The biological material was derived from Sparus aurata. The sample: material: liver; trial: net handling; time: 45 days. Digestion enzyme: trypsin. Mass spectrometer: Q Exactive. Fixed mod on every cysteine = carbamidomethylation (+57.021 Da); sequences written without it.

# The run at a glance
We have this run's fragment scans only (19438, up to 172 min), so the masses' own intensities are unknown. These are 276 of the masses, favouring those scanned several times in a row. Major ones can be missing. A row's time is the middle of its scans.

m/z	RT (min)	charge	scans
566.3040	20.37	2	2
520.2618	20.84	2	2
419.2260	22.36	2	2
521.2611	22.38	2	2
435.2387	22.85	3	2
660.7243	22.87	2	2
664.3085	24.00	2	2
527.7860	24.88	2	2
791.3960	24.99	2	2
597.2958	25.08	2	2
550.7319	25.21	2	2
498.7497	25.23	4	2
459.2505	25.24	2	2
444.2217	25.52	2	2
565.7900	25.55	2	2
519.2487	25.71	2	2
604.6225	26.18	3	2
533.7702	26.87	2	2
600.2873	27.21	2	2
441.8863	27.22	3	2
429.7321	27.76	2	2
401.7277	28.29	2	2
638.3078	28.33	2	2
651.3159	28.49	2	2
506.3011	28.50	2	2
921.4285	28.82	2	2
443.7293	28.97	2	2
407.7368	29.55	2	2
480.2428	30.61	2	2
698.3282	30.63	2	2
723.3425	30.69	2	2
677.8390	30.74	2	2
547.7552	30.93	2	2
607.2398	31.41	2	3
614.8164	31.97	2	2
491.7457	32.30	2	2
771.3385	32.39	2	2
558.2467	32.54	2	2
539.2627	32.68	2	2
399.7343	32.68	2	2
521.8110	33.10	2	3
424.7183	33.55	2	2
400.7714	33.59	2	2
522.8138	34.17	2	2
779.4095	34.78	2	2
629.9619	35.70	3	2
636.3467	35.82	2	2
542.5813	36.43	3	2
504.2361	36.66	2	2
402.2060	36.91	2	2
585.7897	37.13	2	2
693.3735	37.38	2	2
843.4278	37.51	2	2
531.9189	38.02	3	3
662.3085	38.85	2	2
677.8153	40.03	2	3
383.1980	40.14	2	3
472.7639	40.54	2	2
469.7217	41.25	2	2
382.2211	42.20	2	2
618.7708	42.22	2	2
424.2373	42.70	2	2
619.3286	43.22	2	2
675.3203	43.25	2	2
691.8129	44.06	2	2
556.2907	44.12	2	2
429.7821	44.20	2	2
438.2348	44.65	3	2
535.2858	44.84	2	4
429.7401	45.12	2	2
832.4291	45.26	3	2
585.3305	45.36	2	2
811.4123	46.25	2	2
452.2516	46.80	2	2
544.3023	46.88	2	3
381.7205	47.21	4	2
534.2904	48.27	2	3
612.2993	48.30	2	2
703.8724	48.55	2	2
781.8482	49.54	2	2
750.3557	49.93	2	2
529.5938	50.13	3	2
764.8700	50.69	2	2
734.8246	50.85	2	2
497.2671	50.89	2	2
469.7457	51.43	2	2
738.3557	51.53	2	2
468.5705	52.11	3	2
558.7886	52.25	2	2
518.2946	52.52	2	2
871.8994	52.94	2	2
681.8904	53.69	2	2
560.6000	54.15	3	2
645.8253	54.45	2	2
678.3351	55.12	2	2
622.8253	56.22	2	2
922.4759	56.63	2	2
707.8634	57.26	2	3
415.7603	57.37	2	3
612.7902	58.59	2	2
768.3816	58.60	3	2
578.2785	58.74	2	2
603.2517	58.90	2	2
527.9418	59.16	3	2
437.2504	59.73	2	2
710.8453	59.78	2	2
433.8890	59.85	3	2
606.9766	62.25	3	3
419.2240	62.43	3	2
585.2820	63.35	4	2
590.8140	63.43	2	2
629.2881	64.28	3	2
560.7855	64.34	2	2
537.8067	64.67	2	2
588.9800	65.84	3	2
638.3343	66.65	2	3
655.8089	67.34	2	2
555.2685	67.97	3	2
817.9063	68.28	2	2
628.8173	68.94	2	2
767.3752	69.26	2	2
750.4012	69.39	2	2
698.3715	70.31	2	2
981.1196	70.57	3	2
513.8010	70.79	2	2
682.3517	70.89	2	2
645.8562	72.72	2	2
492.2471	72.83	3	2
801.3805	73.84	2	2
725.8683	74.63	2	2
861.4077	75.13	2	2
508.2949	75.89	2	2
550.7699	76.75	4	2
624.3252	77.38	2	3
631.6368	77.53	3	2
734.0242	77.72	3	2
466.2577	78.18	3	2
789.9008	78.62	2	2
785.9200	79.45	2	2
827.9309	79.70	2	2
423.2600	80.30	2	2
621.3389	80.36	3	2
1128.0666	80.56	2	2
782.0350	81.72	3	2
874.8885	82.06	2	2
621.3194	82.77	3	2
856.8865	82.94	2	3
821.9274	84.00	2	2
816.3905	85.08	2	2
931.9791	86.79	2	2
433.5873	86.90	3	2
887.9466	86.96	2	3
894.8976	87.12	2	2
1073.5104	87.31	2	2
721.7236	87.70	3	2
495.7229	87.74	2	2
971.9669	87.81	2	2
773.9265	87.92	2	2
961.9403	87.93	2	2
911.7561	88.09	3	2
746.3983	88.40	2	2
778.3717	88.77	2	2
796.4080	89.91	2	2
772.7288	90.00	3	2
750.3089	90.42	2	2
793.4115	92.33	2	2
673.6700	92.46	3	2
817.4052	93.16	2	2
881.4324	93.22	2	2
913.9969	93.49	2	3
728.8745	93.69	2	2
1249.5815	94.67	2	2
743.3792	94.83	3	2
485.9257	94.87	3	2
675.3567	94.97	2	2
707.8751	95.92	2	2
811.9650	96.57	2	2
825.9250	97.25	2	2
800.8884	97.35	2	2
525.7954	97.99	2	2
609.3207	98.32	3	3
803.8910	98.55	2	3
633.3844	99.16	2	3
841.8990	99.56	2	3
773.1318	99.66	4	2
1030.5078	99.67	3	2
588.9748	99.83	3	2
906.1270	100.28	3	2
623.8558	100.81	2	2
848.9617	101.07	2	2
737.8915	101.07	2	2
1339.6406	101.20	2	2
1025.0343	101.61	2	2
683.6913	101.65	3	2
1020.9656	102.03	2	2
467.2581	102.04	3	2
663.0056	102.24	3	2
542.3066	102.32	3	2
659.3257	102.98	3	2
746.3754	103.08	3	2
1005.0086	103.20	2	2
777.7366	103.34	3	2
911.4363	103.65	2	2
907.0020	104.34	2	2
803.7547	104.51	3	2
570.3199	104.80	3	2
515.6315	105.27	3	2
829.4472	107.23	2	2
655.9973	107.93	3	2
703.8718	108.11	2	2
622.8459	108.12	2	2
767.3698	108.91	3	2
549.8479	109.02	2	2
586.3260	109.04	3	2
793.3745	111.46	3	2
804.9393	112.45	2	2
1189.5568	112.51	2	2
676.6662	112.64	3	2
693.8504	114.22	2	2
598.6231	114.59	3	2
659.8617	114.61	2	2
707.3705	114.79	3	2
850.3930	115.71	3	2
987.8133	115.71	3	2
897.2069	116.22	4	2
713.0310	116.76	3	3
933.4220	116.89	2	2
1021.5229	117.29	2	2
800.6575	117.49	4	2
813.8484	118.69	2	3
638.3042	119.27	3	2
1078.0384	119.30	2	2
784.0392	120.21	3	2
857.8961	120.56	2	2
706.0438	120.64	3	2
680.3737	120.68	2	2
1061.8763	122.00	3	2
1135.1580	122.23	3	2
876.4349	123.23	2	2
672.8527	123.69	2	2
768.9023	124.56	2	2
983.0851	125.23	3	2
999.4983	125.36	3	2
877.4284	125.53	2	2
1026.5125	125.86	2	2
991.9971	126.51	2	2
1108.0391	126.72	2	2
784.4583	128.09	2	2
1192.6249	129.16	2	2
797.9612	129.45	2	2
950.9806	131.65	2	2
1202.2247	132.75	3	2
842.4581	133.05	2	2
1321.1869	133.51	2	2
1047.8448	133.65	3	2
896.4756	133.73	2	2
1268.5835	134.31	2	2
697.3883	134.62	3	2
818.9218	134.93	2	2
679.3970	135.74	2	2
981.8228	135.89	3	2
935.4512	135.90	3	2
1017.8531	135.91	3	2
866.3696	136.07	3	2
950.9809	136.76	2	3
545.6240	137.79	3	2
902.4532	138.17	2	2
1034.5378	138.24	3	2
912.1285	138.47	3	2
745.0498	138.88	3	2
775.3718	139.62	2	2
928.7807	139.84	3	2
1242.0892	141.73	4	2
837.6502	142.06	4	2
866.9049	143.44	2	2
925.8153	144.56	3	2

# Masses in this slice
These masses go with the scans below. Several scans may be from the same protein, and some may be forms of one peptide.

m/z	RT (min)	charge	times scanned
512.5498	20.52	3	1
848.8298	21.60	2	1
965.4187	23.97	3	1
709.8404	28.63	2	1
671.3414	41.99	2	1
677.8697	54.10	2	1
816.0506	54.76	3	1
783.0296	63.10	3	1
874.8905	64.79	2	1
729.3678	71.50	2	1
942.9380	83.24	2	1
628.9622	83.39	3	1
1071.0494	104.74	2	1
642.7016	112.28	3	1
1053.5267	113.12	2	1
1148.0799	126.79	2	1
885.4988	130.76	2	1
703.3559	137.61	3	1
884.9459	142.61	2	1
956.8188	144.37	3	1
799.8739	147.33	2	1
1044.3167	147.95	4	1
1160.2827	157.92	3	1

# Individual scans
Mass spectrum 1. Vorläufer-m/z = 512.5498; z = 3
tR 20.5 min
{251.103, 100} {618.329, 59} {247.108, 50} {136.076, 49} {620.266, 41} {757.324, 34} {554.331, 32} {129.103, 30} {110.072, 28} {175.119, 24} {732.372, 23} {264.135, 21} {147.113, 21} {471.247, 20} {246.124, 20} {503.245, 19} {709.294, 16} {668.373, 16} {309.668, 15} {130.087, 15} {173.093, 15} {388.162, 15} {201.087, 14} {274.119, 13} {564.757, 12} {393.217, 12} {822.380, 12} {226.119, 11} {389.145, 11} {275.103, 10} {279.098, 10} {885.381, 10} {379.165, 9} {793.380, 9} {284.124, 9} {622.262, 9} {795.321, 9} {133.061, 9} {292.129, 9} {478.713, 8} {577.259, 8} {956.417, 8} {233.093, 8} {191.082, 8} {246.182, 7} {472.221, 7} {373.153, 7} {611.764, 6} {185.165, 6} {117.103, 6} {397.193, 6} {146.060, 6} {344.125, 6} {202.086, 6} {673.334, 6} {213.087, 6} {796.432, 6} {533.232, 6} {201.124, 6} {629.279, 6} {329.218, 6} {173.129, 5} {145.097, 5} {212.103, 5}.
Peak assignments: 110.07 = imm(H), 136.08 = imm(Y), 175.12 = y1+, 251.10 = a2+, 279.10 = b2+, 379.17 = y6++, 478.71 = y8++, 533.23 = y4+, 564.76 = y10++, 620.27 = y5+, 629.28 = y11++, 757.32 = y6+, 885.38 = y7+, 956.42 = y8+
Candidate: DYETAAQHSENDR (confidence 0.99)
Source protein: DnaJ homolog subfamily C member 3 (dnajc3a, A0A671UUX2)

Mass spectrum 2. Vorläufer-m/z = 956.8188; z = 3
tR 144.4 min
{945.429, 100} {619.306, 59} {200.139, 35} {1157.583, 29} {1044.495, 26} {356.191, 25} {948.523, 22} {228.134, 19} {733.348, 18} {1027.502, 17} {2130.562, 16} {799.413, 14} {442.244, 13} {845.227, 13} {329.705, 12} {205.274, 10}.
Peak assignments: 200.14 = a2+, 228.13 = b2+, 356.19 = b3+, 619.31 = y5+, 733.35 = y6+, 945.43 = y8+, 1027.50 = b9+, 1044.50 = y9+, 1157.58 = y10+
Candidate: NIQVEESNLLSWQGLIVPDNPPYDK (confidence 0.90)
Source protein: E2 ubiquitin-conjugating enzyme (ube2l3b, A0A671VGL0)

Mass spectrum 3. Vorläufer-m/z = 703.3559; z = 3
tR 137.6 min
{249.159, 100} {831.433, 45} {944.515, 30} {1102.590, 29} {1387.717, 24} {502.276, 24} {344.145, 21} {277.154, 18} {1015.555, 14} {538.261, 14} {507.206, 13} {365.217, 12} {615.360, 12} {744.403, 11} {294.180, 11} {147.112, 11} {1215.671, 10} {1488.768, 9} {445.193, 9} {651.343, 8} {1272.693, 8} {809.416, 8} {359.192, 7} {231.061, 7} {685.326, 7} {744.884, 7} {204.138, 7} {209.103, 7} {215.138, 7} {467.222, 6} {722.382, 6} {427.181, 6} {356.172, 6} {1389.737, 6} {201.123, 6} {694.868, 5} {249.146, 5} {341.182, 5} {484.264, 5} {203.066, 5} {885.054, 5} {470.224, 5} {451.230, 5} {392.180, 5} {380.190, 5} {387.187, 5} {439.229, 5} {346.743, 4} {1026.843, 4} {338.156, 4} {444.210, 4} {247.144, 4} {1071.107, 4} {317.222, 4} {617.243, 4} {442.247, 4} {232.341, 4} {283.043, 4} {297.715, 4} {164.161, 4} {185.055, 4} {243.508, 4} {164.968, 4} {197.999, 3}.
Peak assignments: -
Candidate: unidentified

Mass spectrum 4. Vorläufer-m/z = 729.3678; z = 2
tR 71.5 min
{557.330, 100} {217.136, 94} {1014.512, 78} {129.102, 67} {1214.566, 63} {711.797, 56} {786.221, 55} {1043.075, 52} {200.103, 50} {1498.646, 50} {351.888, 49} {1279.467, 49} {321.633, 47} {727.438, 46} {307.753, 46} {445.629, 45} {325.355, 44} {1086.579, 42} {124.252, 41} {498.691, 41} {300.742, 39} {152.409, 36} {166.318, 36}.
Peak assignments: 129.10 = y1-H2O+, 217.14 = a2+, 557.33 = y5+, 727.44 = y7+, 1014.51 = y10+
Candidate: IMAQDGDGLPVDVK (confidence 0.60)
Source protein: Filamin B (FLNB, A0A671XU40), if the peptide is right

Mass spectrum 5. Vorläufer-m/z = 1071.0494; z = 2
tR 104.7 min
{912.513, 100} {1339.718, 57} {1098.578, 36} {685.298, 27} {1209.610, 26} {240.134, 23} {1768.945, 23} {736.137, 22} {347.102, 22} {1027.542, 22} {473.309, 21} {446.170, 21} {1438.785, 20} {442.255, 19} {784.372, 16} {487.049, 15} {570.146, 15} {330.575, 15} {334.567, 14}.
Peak assignments: 240.13 = b3-H2O+, 347.10 = internal-CGE, 446.17 = internal-VCGE, 473.31 = y4+, 685.30 = b7-H2O+, 784.37 = b8-H2O+, 912.51 = y8+, 1027.54 = y9+, 1098.58 = y10+, 1209.61 = y11-NH3+, 1339.72 = y12+, 1438.79 = y13+
Candidate: AVSVCGEVLQADPENVNVLK (confidence 0.90)
Source protein: DnaJ homolog subfamily C member 3 (dnajc3a, A0A671UUX2)

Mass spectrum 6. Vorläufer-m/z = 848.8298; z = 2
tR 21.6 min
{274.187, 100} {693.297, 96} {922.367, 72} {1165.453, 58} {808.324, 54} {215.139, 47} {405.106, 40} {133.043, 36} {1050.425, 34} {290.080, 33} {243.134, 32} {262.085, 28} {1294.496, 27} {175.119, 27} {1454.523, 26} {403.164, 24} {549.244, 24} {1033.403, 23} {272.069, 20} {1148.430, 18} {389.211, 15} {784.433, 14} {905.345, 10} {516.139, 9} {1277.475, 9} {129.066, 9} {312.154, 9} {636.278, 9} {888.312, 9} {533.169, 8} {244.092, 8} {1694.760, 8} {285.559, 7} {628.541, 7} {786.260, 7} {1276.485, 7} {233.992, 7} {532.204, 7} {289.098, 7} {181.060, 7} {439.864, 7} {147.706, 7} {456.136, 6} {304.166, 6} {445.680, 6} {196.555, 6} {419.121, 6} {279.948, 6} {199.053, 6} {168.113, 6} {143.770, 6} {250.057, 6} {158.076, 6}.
Peak assignments: 133.04 = imm(C(cam)), 175.12 = y1+, 215.14 = a2+, 243.13 = b2+, 244.09 = internal-DQ, 262.09 = internal-EC-CO, 272.07 = internal-EC-H2O, 274.19 = y2+, 290.08 = internal-EC, 389.21 = y3+, 403.16 = b3+, 405.11 = internal-CED, 419.12 = internal-ECE, 532.20 = b4+, 533.17 = internal-CEDQ, 549.24 = y4+, 636.28 = y5+, 693.30 = y6+, 808.32 = y7+, 905.35 = y8-NH3+, 922.37 = y8+, 1033.40 = y9-NH3+, 1050.43 = y9+, 1165.45 = y10+, 1276.49 = y11-H2O+, 1277.48 = y11-NH3+, 1294.50 = y11+, 1454.52 = y12+
Candidate: IECEDQNDGSCDVR (confidence 0.99)
Source protein: Filamin B (FLNB, A0A671XU40)

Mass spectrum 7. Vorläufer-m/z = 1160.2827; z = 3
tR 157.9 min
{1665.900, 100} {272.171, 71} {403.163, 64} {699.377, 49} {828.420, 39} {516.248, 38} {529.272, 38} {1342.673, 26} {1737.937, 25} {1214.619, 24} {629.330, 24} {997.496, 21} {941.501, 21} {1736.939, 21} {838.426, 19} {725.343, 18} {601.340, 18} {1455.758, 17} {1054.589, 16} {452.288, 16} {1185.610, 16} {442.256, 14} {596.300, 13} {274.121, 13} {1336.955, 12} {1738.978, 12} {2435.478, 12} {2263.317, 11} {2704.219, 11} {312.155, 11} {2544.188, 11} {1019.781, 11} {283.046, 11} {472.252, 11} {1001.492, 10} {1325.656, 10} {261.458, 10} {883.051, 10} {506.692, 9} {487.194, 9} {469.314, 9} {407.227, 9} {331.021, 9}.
Peak assignments: 272.17 = y2+, 274.12 = b2+, 403.16 = b3+, 452.29 = internal-PLLQ, 472.25 = y4+, 516.25 = b4+, 529.27 = y5+, 596.30 = internal-PEAAIN, 601.34 = a5+, 629.33 = b5+, 699.38 = y7+, 828.42 = y8+, 941.50 = y9+, 997.50 = b9+, 1054.59 = y10+, 1214.62 = y11+, 1325.66 = y12-NH3+, 1342.67 = y12+, 1455.76 = y13+, 1665.90 = y15+, 1736.94 = y16+, 1737.94 = y16+ 13C
Candidate: ICELLPEAAINEIYLAPLLQCLIEGLGAEPR (confidence 0.99)
Source protein: Karyopherin (importin) beta 1 (KPNB1, A0A671W3J0)

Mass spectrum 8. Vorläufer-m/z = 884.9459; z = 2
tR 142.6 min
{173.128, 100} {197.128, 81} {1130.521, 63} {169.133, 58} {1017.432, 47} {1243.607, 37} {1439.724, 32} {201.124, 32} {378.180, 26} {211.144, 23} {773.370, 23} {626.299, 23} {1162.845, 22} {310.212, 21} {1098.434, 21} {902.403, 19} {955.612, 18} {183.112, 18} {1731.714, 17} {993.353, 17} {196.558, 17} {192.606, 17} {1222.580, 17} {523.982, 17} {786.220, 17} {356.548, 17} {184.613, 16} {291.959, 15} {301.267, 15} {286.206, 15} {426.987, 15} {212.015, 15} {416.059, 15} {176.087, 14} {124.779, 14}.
Peak assignments: 169.13 = internal-PV-CO, 173.13 = a2+, 183.11 = b2-H2O+, 197.13 = internal-PV, 201.12 = b2+, 310.21 = internal-PVI, 378.18 = y3+, 626.30 = y5+, 773.37 = y6+, 902.40 = y7+, 1017.43 = y8+, 1130.52 = y9+, 1243.61 = y10+, 1439.72 = y12+
Candidate: SLEPVILDEFTFCAK (confidence 0.99)
Source protein: Cytochrome P450, family 2, subfamily P, polypeptide 6 (LOC115591593, A0A671V956)

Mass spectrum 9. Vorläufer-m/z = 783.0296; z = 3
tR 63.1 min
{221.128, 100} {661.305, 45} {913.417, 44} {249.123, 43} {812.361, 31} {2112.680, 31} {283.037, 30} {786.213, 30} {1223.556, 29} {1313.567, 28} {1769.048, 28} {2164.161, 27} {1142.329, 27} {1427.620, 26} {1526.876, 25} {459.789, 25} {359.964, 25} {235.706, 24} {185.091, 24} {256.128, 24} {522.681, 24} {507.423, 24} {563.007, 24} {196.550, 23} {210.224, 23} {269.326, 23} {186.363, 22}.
Peak assignments: 221.13 = a2+, 249.12 = b2+, 812.36 = y7+, 913.42 = y16++, 1313.57 = y11+, 1427.62 = y12+
Candidate: TFTTAPTTVNKEDEGFMESNK (confidence 0.90)
Source protein: Hephaestin (CP, A0A671YT73)

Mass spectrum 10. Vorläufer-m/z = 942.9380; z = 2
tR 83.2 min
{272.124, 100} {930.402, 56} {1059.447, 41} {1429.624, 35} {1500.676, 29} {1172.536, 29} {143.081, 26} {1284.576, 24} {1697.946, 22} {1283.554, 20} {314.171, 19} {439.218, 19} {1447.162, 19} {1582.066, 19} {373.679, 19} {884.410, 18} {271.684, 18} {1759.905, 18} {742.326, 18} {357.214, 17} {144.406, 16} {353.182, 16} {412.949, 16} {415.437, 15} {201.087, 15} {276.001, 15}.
Peak assignments: 143.08 = b2+, 201.09 = internal-AE, 272.12 = b3+, 314.17 = internal-AEI, 439.22 = y3+, 742.33 = y6+, 930.40 = y8+, 1059.45 = y9+, 1172.54 = y10+, 1283.55 = y11-NH3+, 1429.62 = y12+, 1500.68 = y13+
Candidate: AAEIAEQLESTTSDYEK (confidence 0.99)
Source protein: 60 kDa heat shock protein, mitochondrial (HSPD1, A0A671YK64)

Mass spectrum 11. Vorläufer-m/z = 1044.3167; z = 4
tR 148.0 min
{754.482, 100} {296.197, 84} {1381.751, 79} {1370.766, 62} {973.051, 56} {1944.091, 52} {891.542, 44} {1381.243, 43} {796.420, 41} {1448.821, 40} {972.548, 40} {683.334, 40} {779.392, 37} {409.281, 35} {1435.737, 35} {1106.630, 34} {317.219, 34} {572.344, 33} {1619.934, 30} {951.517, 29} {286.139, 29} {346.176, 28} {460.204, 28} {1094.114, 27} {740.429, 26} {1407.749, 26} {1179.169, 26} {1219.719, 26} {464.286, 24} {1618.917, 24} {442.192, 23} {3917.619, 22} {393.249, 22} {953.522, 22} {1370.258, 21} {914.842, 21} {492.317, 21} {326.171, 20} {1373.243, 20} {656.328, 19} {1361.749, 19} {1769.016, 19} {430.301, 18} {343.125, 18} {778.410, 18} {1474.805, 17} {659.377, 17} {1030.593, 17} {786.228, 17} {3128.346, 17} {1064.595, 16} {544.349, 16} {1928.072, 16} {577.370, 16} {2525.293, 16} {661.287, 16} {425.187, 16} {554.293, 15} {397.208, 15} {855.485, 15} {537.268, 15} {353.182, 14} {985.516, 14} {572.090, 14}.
Peak assignments: -
Candidate: unknown

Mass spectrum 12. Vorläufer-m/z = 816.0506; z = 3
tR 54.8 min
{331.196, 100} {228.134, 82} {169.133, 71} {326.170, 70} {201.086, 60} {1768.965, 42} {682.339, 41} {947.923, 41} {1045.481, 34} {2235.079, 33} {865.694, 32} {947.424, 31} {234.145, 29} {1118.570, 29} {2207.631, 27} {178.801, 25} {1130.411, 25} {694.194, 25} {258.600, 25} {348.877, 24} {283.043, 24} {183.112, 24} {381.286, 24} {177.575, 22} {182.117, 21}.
Peak assignments: 228.13 = b3+, 234.15 = y2+, 326.17 = internal-EPV, 331.20 = y3+, 682.34 = b7+, 947.42 = y18++, 947.92 = y18++ 13C, 1045.48 = y20++
Candidate: GVAEPVEVTDNGDGTHSVSYTPSK (confidence 0.90)
Source protein: Filamin B (FLNB, A0A671XU40)

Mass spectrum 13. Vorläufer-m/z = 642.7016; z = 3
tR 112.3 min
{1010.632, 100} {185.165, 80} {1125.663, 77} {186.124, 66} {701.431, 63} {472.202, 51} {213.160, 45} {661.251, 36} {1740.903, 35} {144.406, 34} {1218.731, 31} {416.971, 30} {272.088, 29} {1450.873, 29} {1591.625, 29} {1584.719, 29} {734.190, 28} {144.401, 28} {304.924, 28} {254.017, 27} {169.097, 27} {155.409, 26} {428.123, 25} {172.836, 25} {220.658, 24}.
Peak assignments: 185.17 = a2+, 213.16 = b2+, 701.43 = y6+, 1010.63 = y9+, 1125.66 = y10+
Candidate: VIDSSLSVDPLVVELGKR (confidence 0.60)
Source protein: peptidylprolyl isomerase (fkbp11, A0A671X563), if the peptide is right

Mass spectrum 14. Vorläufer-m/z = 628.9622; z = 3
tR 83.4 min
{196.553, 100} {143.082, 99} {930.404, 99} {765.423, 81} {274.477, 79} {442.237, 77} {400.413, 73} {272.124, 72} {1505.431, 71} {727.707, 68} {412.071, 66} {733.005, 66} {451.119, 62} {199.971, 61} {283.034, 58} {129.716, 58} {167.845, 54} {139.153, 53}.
The same neutral mass as scan 10, in a different charge state and at about the same time. Shared peaks include that scan's b2+, b3+ and y8+.
Peak assignments: 143.08 = b2+, 272.12 = b3+, 930.40 = y8+
Candidate: AAEIAEQLESTTSDYEK (confidence 0.60)
Source protein: 60 kDa heat shock protein, mitochondrial (HSPD1, A0A671YK64), if the peptide is right

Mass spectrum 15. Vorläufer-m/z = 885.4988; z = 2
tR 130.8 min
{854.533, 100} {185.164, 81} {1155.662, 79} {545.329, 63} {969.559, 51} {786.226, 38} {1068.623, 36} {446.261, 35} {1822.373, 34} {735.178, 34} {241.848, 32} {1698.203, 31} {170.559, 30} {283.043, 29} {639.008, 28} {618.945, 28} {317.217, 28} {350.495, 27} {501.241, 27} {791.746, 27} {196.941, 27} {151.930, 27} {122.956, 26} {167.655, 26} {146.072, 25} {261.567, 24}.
Peak assignments: 185.16 = a2+, 317.22 = y3+, 446.26 = y4+, 545.33 = y5+, 854.53 = y8+, 969.56 = y9+, 1068.62 = y10+, 1155.66 = y11+
Candidate: VIDSSLSVDPLVVELGK (confidence 0.90)
Source protein: peptidylprolyl isomerase (fkbp11, A0A671X563)

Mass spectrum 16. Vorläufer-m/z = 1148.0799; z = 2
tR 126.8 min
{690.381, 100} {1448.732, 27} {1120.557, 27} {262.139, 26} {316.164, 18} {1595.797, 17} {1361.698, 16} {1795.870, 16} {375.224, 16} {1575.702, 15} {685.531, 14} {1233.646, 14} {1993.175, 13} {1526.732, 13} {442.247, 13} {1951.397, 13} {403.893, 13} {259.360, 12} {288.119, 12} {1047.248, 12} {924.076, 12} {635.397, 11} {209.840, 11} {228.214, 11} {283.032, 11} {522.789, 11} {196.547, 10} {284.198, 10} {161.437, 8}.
Peak assignments: 262.14 = y2+, 284.20 = b3+, 288.12 = internal-SEA, 316.16 = internal-PFA, 375.22 = y3+, 690.38 = y6+, 1120.56 = y10+, 1233.65 = y11+, 1361.70 = y12+, 1448.73 = y13+, 1595.80 = y14+, 1795.87 = y16+
Candidate: LLGSEAEFSQLSNTQPFAIDK (confidence 0.99)
Source protein: Angiotensinogen (AGT, A0A671TR53)

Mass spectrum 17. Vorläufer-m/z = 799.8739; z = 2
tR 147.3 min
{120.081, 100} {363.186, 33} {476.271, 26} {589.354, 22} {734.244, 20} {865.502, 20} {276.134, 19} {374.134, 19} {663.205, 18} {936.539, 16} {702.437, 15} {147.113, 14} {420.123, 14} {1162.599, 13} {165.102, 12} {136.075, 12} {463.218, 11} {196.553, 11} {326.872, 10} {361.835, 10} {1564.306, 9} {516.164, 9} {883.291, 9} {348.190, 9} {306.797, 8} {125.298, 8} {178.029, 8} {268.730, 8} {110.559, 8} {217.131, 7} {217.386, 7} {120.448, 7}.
Peak assignments: 120.08 = imm(F), 136.08 = imm(Y), 147.11 = y1+, 348.19 = internal-AYL, 363.19 = y3+, 374.13 = internal-FQ[-17.0265]D, 463.22 = internal-DAYL, 476.27 = y4+, 589.35 = y5+, 663.21 = b5+, 702.44 = y6+, 734.24 = b6+, 865.50 = y7+, 936.54 = y8+, 1162.60 = y10+
Candidate: CEFQ[-17.0265]DAYLLLSEK (confidence 0.55)
Source protein: 60 kDa heat shock protein, mitochondrial (HSPD1, A0A671YK64), if the peptide is right

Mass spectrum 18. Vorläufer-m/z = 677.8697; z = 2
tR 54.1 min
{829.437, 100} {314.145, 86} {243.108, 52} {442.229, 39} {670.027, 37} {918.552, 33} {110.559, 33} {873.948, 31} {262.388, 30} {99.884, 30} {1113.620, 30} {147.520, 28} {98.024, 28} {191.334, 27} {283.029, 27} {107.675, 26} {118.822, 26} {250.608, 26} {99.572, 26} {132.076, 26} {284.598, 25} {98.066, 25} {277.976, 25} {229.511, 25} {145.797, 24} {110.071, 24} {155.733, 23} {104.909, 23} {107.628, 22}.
Peak assignments: 243.11 = b2+, 314.15 = b3+, 829.44 = y9+
Candidate: NQALVPAGGADLTK (confidence 0.60)
Source protein: non-specific serine/threonine protein kinase (zmp:0000000881, A0A671Y3S1), if the peptide is right

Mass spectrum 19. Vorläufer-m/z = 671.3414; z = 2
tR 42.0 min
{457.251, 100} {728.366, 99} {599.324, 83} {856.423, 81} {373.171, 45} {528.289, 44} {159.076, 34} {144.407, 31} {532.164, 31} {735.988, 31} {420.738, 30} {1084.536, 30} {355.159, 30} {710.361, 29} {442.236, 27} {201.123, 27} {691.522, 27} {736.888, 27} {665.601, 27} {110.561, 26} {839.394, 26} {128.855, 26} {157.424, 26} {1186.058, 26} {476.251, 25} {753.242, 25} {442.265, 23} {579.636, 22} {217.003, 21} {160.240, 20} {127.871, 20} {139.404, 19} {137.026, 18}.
Peak assignments: 159.08 = b2+, 355.16 = b4-H2O+, 373.17 = b4+, 457.25 = y4+, 476.25 = y9-H2O++, 528.29 = y5+, 599.32 = y6+, 710.36 = y7-H2O+, 728.37 = y7+, 839.39 = y8-NH3+, 856.42 = y8+, 1084.54 = y10+
Candidate: TGVDLQEAAPQGR (confidence 0.99)
Source protein: a variant or close relative of small monomeric GTPase (RAB5C, A0A671XSQ8)

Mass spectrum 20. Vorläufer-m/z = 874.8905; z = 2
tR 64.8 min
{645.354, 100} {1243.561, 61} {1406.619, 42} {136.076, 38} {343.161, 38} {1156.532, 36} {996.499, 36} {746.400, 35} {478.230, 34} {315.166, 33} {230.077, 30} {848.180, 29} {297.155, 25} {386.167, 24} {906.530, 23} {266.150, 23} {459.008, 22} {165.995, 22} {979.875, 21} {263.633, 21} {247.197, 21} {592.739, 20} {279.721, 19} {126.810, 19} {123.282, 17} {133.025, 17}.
Peak assignments: 136.08 = imm(Y), 230.08 = b3+, 315.17 = a4+, 343.16 = b4+, 386.17 = internal-PNSS, 645.35 = y6+, 746.40 = y7+, 996.50 = y9+, 1156.53 = y10+, 1243.56 = y11+, 1406.62 = y12+
Candidate: GDGLYSCSYTPNSSLK (confidence 0.90)
Source protein: Filamin B (FLNB, A0A671XU40)

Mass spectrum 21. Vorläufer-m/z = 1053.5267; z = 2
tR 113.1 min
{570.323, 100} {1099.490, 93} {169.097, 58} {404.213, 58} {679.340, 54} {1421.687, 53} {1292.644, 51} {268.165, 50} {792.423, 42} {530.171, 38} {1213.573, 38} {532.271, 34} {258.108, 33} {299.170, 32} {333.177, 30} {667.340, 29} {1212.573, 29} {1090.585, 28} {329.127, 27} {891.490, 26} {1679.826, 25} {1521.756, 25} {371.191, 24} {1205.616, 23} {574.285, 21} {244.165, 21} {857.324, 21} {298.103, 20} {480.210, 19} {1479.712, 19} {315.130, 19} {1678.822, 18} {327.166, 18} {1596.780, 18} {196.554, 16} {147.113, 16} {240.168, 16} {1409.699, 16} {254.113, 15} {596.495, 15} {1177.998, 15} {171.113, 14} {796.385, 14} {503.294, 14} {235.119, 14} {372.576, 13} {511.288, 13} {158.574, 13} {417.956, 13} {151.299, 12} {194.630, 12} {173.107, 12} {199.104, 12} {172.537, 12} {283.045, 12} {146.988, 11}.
Peak assignments: 147.11 = y1+, 171.11 = b2+, 258.11 = internal-AGE, 299.17 = b3+, 315.13 = internal-QEG, 333.18 = y3+, 371.19 = internal-IQE, 404.21 = y4+, 532.27 = y5+, 667.34 = b7-H2O+, 679.34 = y6+, 792.42 = y7+, 796.39 = b8-H2O+, 891.49 = y8+, 1090.59 = y10+, 1205.62 = y11+, 1292.64 = y12+, 1409.70 = b14-H2O+, 1421.69 = y13+, 1678.82 = y16+, 1679.83 = y16+ 13C
Candidate: GIQEGTVESDAQVLFQAGEK (confidence 0.90)
Source protein: Annexin (ANXA5, A0A671YXJ0)

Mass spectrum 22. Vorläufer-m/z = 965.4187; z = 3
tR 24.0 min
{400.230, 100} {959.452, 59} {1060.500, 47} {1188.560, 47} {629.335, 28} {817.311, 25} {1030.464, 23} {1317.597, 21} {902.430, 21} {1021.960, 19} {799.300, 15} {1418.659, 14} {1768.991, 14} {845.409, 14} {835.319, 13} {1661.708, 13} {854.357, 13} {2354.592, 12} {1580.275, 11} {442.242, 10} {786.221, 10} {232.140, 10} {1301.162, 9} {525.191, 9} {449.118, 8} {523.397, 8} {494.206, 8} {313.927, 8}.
Peak assignments: 232.14 = y2+, 400.23 = y4+, 629.34 = y6+, 817.31 = b9-H2O+, 835.32 = b9+, 845.41 = y8+, 902.43 = y9+, 959.45 = y10+, 1021.96 = y23-NH3++, 1030.46 = y23++, 1060.50 = y11+, 1188.56 = y13+, 1317.60 = y14+, 1418.66 = y15+
Candidate: GPTCSSSSAPGTGQGGSTEGATGGSETQPAGR (confidence 0.90)
Source protein: Sushi domain-containing protein (A0A671UKD0)

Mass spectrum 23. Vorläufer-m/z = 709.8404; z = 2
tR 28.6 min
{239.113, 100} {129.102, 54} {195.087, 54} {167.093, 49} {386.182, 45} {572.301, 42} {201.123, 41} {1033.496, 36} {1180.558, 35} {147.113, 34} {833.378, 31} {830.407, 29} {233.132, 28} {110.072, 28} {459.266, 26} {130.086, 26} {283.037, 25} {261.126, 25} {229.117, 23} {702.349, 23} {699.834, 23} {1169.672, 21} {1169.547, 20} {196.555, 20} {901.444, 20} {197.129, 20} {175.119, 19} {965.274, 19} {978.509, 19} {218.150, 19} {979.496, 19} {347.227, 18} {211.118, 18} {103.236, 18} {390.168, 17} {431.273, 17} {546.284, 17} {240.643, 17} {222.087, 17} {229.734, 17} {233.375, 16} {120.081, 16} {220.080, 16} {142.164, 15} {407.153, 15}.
Peak assignments: 110.07 = imm(H), 120.08 = imm(F), 129.10 = y1-H2O+, 130.09 = y1-NH3+, 147.11 = y1+, 201.12 = y2-NH3+, 211.12 = a2+, 218.15 = y2+, 239.11 = b2+, 386.18 = b3+, 572.30 = y6+, 833.38 = y8+, 1033.50 = y10+, 1180.56 = y11+
Candidate: THFTVTCPGAEAK (confidence 0.99)
Source protein: Synaptophysin-like 2a (sypl2a, A0A671UBG5)

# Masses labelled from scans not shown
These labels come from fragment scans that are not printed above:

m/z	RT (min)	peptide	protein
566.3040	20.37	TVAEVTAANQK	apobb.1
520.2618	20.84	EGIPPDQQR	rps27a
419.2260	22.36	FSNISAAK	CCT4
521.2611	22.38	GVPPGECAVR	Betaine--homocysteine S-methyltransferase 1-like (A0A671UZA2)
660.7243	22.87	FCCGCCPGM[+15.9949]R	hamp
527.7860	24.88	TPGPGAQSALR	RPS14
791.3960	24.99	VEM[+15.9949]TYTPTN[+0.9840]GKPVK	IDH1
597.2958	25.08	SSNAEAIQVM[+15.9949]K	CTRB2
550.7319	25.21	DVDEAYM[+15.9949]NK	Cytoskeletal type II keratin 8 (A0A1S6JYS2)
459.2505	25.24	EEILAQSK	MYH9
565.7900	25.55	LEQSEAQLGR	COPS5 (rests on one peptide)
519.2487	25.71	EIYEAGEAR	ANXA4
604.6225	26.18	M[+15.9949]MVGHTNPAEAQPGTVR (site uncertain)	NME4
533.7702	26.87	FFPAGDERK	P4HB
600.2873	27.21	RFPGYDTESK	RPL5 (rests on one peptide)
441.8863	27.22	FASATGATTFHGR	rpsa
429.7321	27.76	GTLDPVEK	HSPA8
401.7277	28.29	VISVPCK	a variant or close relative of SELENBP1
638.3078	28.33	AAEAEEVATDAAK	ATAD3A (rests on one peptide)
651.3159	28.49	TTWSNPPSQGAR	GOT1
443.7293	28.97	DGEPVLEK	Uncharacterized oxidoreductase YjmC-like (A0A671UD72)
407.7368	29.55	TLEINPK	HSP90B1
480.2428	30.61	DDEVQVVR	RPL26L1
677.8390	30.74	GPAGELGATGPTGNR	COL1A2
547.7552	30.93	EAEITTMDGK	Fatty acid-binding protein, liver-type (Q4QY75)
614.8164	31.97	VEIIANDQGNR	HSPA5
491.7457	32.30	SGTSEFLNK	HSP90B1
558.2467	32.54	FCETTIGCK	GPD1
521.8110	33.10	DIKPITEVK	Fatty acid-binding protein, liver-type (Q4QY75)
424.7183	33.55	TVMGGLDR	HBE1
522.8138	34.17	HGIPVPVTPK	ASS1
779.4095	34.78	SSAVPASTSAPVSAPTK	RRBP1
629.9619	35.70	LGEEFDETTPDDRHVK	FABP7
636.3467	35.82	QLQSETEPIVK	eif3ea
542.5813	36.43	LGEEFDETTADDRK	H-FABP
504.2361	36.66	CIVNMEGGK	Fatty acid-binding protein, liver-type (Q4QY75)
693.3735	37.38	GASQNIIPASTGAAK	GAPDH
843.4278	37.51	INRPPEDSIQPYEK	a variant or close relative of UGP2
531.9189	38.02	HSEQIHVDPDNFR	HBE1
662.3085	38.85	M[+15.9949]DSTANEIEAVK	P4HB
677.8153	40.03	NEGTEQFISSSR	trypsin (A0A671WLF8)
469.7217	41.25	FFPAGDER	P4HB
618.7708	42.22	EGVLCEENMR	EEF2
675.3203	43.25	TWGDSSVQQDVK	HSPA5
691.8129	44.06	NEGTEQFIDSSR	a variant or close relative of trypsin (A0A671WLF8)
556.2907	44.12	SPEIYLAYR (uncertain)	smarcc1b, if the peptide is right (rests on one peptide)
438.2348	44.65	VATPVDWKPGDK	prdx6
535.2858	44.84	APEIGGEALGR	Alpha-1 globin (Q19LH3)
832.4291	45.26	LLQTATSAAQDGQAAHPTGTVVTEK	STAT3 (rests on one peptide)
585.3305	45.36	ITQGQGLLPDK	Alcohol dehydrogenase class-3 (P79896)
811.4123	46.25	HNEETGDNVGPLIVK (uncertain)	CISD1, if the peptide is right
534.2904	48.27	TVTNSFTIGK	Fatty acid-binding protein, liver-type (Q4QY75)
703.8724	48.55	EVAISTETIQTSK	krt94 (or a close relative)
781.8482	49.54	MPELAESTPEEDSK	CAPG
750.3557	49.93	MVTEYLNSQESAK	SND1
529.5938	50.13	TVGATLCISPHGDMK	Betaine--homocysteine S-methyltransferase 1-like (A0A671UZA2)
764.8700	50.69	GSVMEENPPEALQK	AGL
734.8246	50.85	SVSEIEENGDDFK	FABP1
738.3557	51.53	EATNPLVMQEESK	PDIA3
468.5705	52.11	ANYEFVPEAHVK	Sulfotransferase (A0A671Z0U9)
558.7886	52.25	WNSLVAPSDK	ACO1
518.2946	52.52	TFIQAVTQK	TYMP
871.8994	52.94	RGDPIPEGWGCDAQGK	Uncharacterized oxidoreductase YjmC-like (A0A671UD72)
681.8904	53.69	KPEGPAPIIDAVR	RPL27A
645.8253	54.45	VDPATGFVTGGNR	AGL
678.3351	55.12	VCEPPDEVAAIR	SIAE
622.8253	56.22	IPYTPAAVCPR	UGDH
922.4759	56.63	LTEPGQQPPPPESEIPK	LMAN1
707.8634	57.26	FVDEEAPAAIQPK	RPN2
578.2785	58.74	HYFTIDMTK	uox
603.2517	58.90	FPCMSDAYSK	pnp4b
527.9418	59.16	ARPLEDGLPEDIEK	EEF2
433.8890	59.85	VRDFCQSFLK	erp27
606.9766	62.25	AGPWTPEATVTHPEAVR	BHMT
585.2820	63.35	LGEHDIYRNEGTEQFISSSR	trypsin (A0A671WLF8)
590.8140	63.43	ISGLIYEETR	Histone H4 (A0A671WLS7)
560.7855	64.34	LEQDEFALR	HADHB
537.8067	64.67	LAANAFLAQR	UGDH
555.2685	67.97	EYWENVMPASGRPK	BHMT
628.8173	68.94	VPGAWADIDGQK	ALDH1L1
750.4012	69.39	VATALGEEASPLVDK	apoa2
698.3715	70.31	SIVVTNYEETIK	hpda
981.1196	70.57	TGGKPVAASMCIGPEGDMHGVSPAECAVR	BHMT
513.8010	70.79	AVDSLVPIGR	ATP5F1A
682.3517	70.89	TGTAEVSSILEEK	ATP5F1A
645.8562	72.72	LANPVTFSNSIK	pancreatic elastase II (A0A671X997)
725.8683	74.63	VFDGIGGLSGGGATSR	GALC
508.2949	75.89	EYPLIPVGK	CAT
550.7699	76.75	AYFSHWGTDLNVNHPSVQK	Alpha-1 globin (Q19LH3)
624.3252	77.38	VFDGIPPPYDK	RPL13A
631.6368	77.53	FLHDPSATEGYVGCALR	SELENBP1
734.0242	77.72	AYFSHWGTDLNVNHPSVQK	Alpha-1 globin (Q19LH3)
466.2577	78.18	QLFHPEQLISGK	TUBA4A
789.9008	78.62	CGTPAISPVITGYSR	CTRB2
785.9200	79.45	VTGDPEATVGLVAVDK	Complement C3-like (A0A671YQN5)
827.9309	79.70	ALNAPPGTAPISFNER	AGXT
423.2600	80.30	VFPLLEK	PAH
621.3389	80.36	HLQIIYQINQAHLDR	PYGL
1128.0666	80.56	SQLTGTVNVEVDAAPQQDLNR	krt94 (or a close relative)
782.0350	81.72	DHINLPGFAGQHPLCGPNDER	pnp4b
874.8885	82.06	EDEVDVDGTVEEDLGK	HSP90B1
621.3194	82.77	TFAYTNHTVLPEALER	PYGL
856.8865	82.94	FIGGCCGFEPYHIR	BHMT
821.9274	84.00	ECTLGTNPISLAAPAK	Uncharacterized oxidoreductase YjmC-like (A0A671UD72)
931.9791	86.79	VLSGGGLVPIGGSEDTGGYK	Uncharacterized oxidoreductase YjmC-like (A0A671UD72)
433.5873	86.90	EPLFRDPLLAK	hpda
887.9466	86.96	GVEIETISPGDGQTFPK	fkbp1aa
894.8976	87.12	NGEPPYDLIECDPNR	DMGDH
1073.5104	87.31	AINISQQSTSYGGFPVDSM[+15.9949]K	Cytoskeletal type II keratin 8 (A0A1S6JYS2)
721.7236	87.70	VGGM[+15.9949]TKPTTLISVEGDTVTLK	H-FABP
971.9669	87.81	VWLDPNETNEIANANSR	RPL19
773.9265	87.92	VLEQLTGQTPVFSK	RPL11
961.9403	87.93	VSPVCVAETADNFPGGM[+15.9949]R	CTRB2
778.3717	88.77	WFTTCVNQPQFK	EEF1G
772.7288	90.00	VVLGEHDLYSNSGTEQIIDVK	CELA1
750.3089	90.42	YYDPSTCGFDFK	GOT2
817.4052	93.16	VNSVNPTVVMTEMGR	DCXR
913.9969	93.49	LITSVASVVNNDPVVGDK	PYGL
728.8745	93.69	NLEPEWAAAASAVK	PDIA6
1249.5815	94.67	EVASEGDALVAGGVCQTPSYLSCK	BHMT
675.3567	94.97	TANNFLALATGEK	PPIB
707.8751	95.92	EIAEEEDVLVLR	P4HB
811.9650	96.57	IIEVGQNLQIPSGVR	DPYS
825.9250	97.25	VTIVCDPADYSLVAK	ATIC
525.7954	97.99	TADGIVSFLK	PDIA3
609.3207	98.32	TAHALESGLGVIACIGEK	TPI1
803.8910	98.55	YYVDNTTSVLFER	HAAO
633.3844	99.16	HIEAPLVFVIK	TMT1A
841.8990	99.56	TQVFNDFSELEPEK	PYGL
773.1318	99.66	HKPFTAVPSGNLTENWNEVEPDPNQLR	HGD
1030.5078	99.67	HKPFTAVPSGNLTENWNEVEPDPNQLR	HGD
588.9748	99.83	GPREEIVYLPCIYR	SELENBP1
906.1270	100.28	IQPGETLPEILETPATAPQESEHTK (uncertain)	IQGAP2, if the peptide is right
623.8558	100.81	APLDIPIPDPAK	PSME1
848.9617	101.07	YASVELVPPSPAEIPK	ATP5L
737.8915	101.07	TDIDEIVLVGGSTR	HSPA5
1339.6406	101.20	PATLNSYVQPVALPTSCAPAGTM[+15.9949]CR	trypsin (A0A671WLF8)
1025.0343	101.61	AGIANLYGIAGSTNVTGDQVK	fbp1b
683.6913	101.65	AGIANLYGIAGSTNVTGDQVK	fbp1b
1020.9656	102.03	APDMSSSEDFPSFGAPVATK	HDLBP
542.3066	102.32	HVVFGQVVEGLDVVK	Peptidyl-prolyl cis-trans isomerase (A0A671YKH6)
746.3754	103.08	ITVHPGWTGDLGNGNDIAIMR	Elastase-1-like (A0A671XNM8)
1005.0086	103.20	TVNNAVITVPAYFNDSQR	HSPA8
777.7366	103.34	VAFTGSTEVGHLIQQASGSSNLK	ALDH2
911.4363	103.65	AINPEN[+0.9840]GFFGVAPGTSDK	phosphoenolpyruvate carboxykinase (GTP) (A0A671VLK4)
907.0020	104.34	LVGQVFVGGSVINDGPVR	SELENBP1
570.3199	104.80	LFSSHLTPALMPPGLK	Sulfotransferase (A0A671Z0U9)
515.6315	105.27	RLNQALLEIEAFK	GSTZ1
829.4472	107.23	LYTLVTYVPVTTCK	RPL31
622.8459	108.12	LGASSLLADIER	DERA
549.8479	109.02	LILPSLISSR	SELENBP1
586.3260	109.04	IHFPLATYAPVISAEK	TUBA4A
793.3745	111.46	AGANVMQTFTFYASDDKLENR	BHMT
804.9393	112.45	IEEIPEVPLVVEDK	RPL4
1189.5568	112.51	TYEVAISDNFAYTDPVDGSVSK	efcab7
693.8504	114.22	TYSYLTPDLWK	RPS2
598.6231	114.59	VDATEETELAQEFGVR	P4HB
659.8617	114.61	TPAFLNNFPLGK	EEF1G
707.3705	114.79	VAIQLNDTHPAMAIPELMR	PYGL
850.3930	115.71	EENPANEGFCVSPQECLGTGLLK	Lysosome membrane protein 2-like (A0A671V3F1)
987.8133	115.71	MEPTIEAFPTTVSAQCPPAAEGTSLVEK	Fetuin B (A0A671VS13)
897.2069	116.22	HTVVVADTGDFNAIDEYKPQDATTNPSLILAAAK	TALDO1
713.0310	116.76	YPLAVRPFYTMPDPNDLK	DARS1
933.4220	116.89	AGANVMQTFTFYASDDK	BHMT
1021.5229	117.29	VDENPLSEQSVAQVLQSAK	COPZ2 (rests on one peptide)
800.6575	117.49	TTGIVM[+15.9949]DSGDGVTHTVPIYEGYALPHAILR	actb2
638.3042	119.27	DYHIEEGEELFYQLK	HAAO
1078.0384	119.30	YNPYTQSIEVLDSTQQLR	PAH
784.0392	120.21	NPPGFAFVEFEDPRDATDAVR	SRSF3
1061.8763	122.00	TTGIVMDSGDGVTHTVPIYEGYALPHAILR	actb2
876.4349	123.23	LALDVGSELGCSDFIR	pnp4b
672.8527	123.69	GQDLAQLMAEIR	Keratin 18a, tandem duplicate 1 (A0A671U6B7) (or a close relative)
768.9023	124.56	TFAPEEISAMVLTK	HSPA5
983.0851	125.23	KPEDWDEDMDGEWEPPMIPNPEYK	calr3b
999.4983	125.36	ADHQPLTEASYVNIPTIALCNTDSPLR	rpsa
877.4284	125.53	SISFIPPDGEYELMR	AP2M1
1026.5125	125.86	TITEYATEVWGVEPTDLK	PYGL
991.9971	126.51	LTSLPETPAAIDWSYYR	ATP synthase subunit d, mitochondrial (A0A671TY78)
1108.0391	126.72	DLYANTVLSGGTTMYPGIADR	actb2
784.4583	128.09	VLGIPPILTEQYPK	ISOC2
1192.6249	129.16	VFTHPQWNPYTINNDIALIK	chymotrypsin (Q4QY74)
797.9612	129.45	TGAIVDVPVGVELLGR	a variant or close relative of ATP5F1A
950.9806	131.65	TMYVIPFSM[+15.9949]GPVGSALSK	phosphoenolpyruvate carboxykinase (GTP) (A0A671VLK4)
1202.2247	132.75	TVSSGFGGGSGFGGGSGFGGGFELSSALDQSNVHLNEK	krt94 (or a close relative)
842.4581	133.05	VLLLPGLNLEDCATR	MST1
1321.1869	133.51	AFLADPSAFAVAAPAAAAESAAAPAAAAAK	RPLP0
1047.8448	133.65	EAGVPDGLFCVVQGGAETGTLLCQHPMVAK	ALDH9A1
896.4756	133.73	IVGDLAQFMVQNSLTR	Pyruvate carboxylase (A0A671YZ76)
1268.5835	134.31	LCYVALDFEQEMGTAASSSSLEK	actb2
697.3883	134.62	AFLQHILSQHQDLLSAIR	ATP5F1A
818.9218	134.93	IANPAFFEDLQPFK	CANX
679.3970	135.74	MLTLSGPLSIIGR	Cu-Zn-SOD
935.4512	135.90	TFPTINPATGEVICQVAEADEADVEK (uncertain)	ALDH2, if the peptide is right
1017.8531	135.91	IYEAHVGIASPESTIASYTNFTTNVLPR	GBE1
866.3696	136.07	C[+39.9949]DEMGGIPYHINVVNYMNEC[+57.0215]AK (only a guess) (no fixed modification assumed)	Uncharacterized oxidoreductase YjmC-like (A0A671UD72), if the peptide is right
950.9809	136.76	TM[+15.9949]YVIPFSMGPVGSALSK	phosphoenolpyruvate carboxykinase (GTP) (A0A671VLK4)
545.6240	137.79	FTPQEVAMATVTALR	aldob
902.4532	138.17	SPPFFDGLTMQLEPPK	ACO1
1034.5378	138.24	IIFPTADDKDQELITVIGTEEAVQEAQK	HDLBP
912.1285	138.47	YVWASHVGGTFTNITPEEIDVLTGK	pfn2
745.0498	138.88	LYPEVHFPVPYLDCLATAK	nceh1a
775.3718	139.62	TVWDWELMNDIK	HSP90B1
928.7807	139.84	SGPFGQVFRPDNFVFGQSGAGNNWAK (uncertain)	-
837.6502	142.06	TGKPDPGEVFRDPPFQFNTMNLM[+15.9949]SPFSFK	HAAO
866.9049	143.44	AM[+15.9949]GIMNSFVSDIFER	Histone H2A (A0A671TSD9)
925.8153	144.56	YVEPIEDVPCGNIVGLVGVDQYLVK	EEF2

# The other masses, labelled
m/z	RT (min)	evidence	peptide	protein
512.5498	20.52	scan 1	DYETAAQHSENDR	dnajc3a
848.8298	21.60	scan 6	IECEDQNDGSCDVR	FLNB
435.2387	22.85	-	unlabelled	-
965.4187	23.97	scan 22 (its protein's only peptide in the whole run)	GPTCSSSSAPGTGQGGSTEGATGGSETQPAGR	Sushi domain-containing protein (A0A671UKD0) (rests on one peptide)
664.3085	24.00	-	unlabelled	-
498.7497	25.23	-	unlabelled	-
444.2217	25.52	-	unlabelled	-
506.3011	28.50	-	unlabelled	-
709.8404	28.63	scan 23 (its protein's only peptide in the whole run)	THFTVTCPGAEAK	sypl2a (rests on one peptide)
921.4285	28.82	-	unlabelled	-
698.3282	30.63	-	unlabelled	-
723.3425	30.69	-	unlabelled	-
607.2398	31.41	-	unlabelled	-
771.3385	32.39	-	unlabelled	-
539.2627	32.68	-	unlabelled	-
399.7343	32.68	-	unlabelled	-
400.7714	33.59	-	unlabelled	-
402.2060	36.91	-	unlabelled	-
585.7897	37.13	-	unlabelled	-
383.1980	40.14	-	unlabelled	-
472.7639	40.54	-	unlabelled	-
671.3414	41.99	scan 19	TGVDLQEAAPQGR	a variant or close relative of RAB5C
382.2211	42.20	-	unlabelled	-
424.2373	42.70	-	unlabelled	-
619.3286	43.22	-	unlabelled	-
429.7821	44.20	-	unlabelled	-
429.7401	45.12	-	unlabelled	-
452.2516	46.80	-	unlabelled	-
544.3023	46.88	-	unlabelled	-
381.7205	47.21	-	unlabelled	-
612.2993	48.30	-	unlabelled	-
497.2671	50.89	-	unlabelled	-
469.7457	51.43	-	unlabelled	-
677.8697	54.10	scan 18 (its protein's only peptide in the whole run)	NQALVPAGGADLTK (uncertain)	non-specific serine/threonine protein kinase (A0A671Y3S1), if the peptide is right (rests on one peptide)
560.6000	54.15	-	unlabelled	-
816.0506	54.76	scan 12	GVAEPVEVTDNGDGTHSVSYTPSK	FLNB
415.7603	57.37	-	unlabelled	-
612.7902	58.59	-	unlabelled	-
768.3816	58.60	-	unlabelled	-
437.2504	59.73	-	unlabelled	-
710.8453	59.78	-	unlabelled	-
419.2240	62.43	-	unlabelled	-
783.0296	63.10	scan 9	TFTTAPTTVNKEDEGFMESNK	Hephaestin (A0A671YT73)
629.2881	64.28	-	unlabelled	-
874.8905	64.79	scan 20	GDGLYSCSYTPNSSLK	FLNB
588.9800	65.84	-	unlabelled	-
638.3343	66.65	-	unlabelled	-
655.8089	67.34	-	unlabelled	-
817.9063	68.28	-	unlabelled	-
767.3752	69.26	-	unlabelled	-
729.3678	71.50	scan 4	IMAQDGDGLPVDVK (uncertain)	FLNB, if the peptide is right
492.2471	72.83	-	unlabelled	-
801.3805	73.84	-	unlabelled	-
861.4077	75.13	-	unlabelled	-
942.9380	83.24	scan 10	AAEIAEQLESTTSDYEK	HSPD1
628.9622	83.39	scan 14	AAEIAEQLESTTSDYEK (uncertain)	HSPD1, if the peptide is right
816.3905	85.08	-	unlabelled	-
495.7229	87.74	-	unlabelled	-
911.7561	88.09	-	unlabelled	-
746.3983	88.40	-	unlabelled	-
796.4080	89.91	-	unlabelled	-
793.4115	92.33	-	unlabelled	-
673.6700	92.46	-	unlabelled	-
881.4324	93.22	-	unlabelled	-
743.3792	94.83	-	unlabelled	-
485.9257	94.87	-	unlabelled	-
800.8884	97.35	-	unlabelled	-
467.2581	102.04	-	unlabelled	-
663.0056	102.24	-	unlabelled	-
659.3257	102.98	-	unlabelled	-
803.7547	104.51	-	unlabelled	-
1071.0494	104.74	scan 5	AVSVCGEVLQADPENVNVLK	dnajc3a
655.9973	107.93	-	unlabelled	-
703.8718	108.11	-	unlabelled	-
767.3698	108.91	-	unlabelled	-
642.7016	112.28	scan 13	VIDSSLSVDPLVVELGKR (uncertain)	fkbp11, if the peptide is right
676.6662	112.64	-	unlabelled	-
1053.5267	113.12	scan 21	GIQEGTVESDAQVLFQAGEK	ANXA5
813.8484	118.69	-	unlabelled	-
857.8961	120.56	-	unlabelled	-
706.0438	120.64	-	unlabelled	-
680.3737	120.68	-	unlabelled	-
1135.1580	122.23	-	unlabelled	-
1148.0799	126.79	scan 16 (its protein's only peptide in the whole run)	LLGSEAEFSQLSNTQPFAIDK	AGT (rests on one peptide)
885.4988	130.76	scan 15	VIDSSLSVDPLVVELGK	fkbp11
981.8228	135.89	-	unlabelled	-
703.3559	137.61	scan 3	unlabelled	-
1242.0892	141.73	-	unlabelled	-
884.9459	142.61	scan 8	SLEPVILDEFTFCAK	Cytochrome P450, family 2, subfamily P, polypeptide 6 (A0A671V956)
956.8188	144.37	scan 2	NIQVEESNLLSWQGLIVPDNPPYDK	ube2l3b
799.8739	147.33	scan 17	CEFQ[-17.0265]DAYLLLSEK (uncertain)	HSPD1, if the peptide is right
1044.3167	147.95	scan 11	unlabelled	-
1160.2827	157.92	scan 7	ICELLPEAAINEIYLAPLLQCLIEGLGAEPR	KPNB1

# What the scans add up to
- Scans 1 and 5: 2 peptides of DnaJ homolog subfamily C member 3 (dnajc3a, A0A671UUX2). These scans cover residues 322-341 and 359-371 of its 497 residues.
- Scans 6, 12 and 20: 3 peptides of Filamin B (FLNB, A0A671XU40). These scans cover residues 592-605, 698-713 and 1461-1484 of its 2605 residues. Scan 4 may belong here too.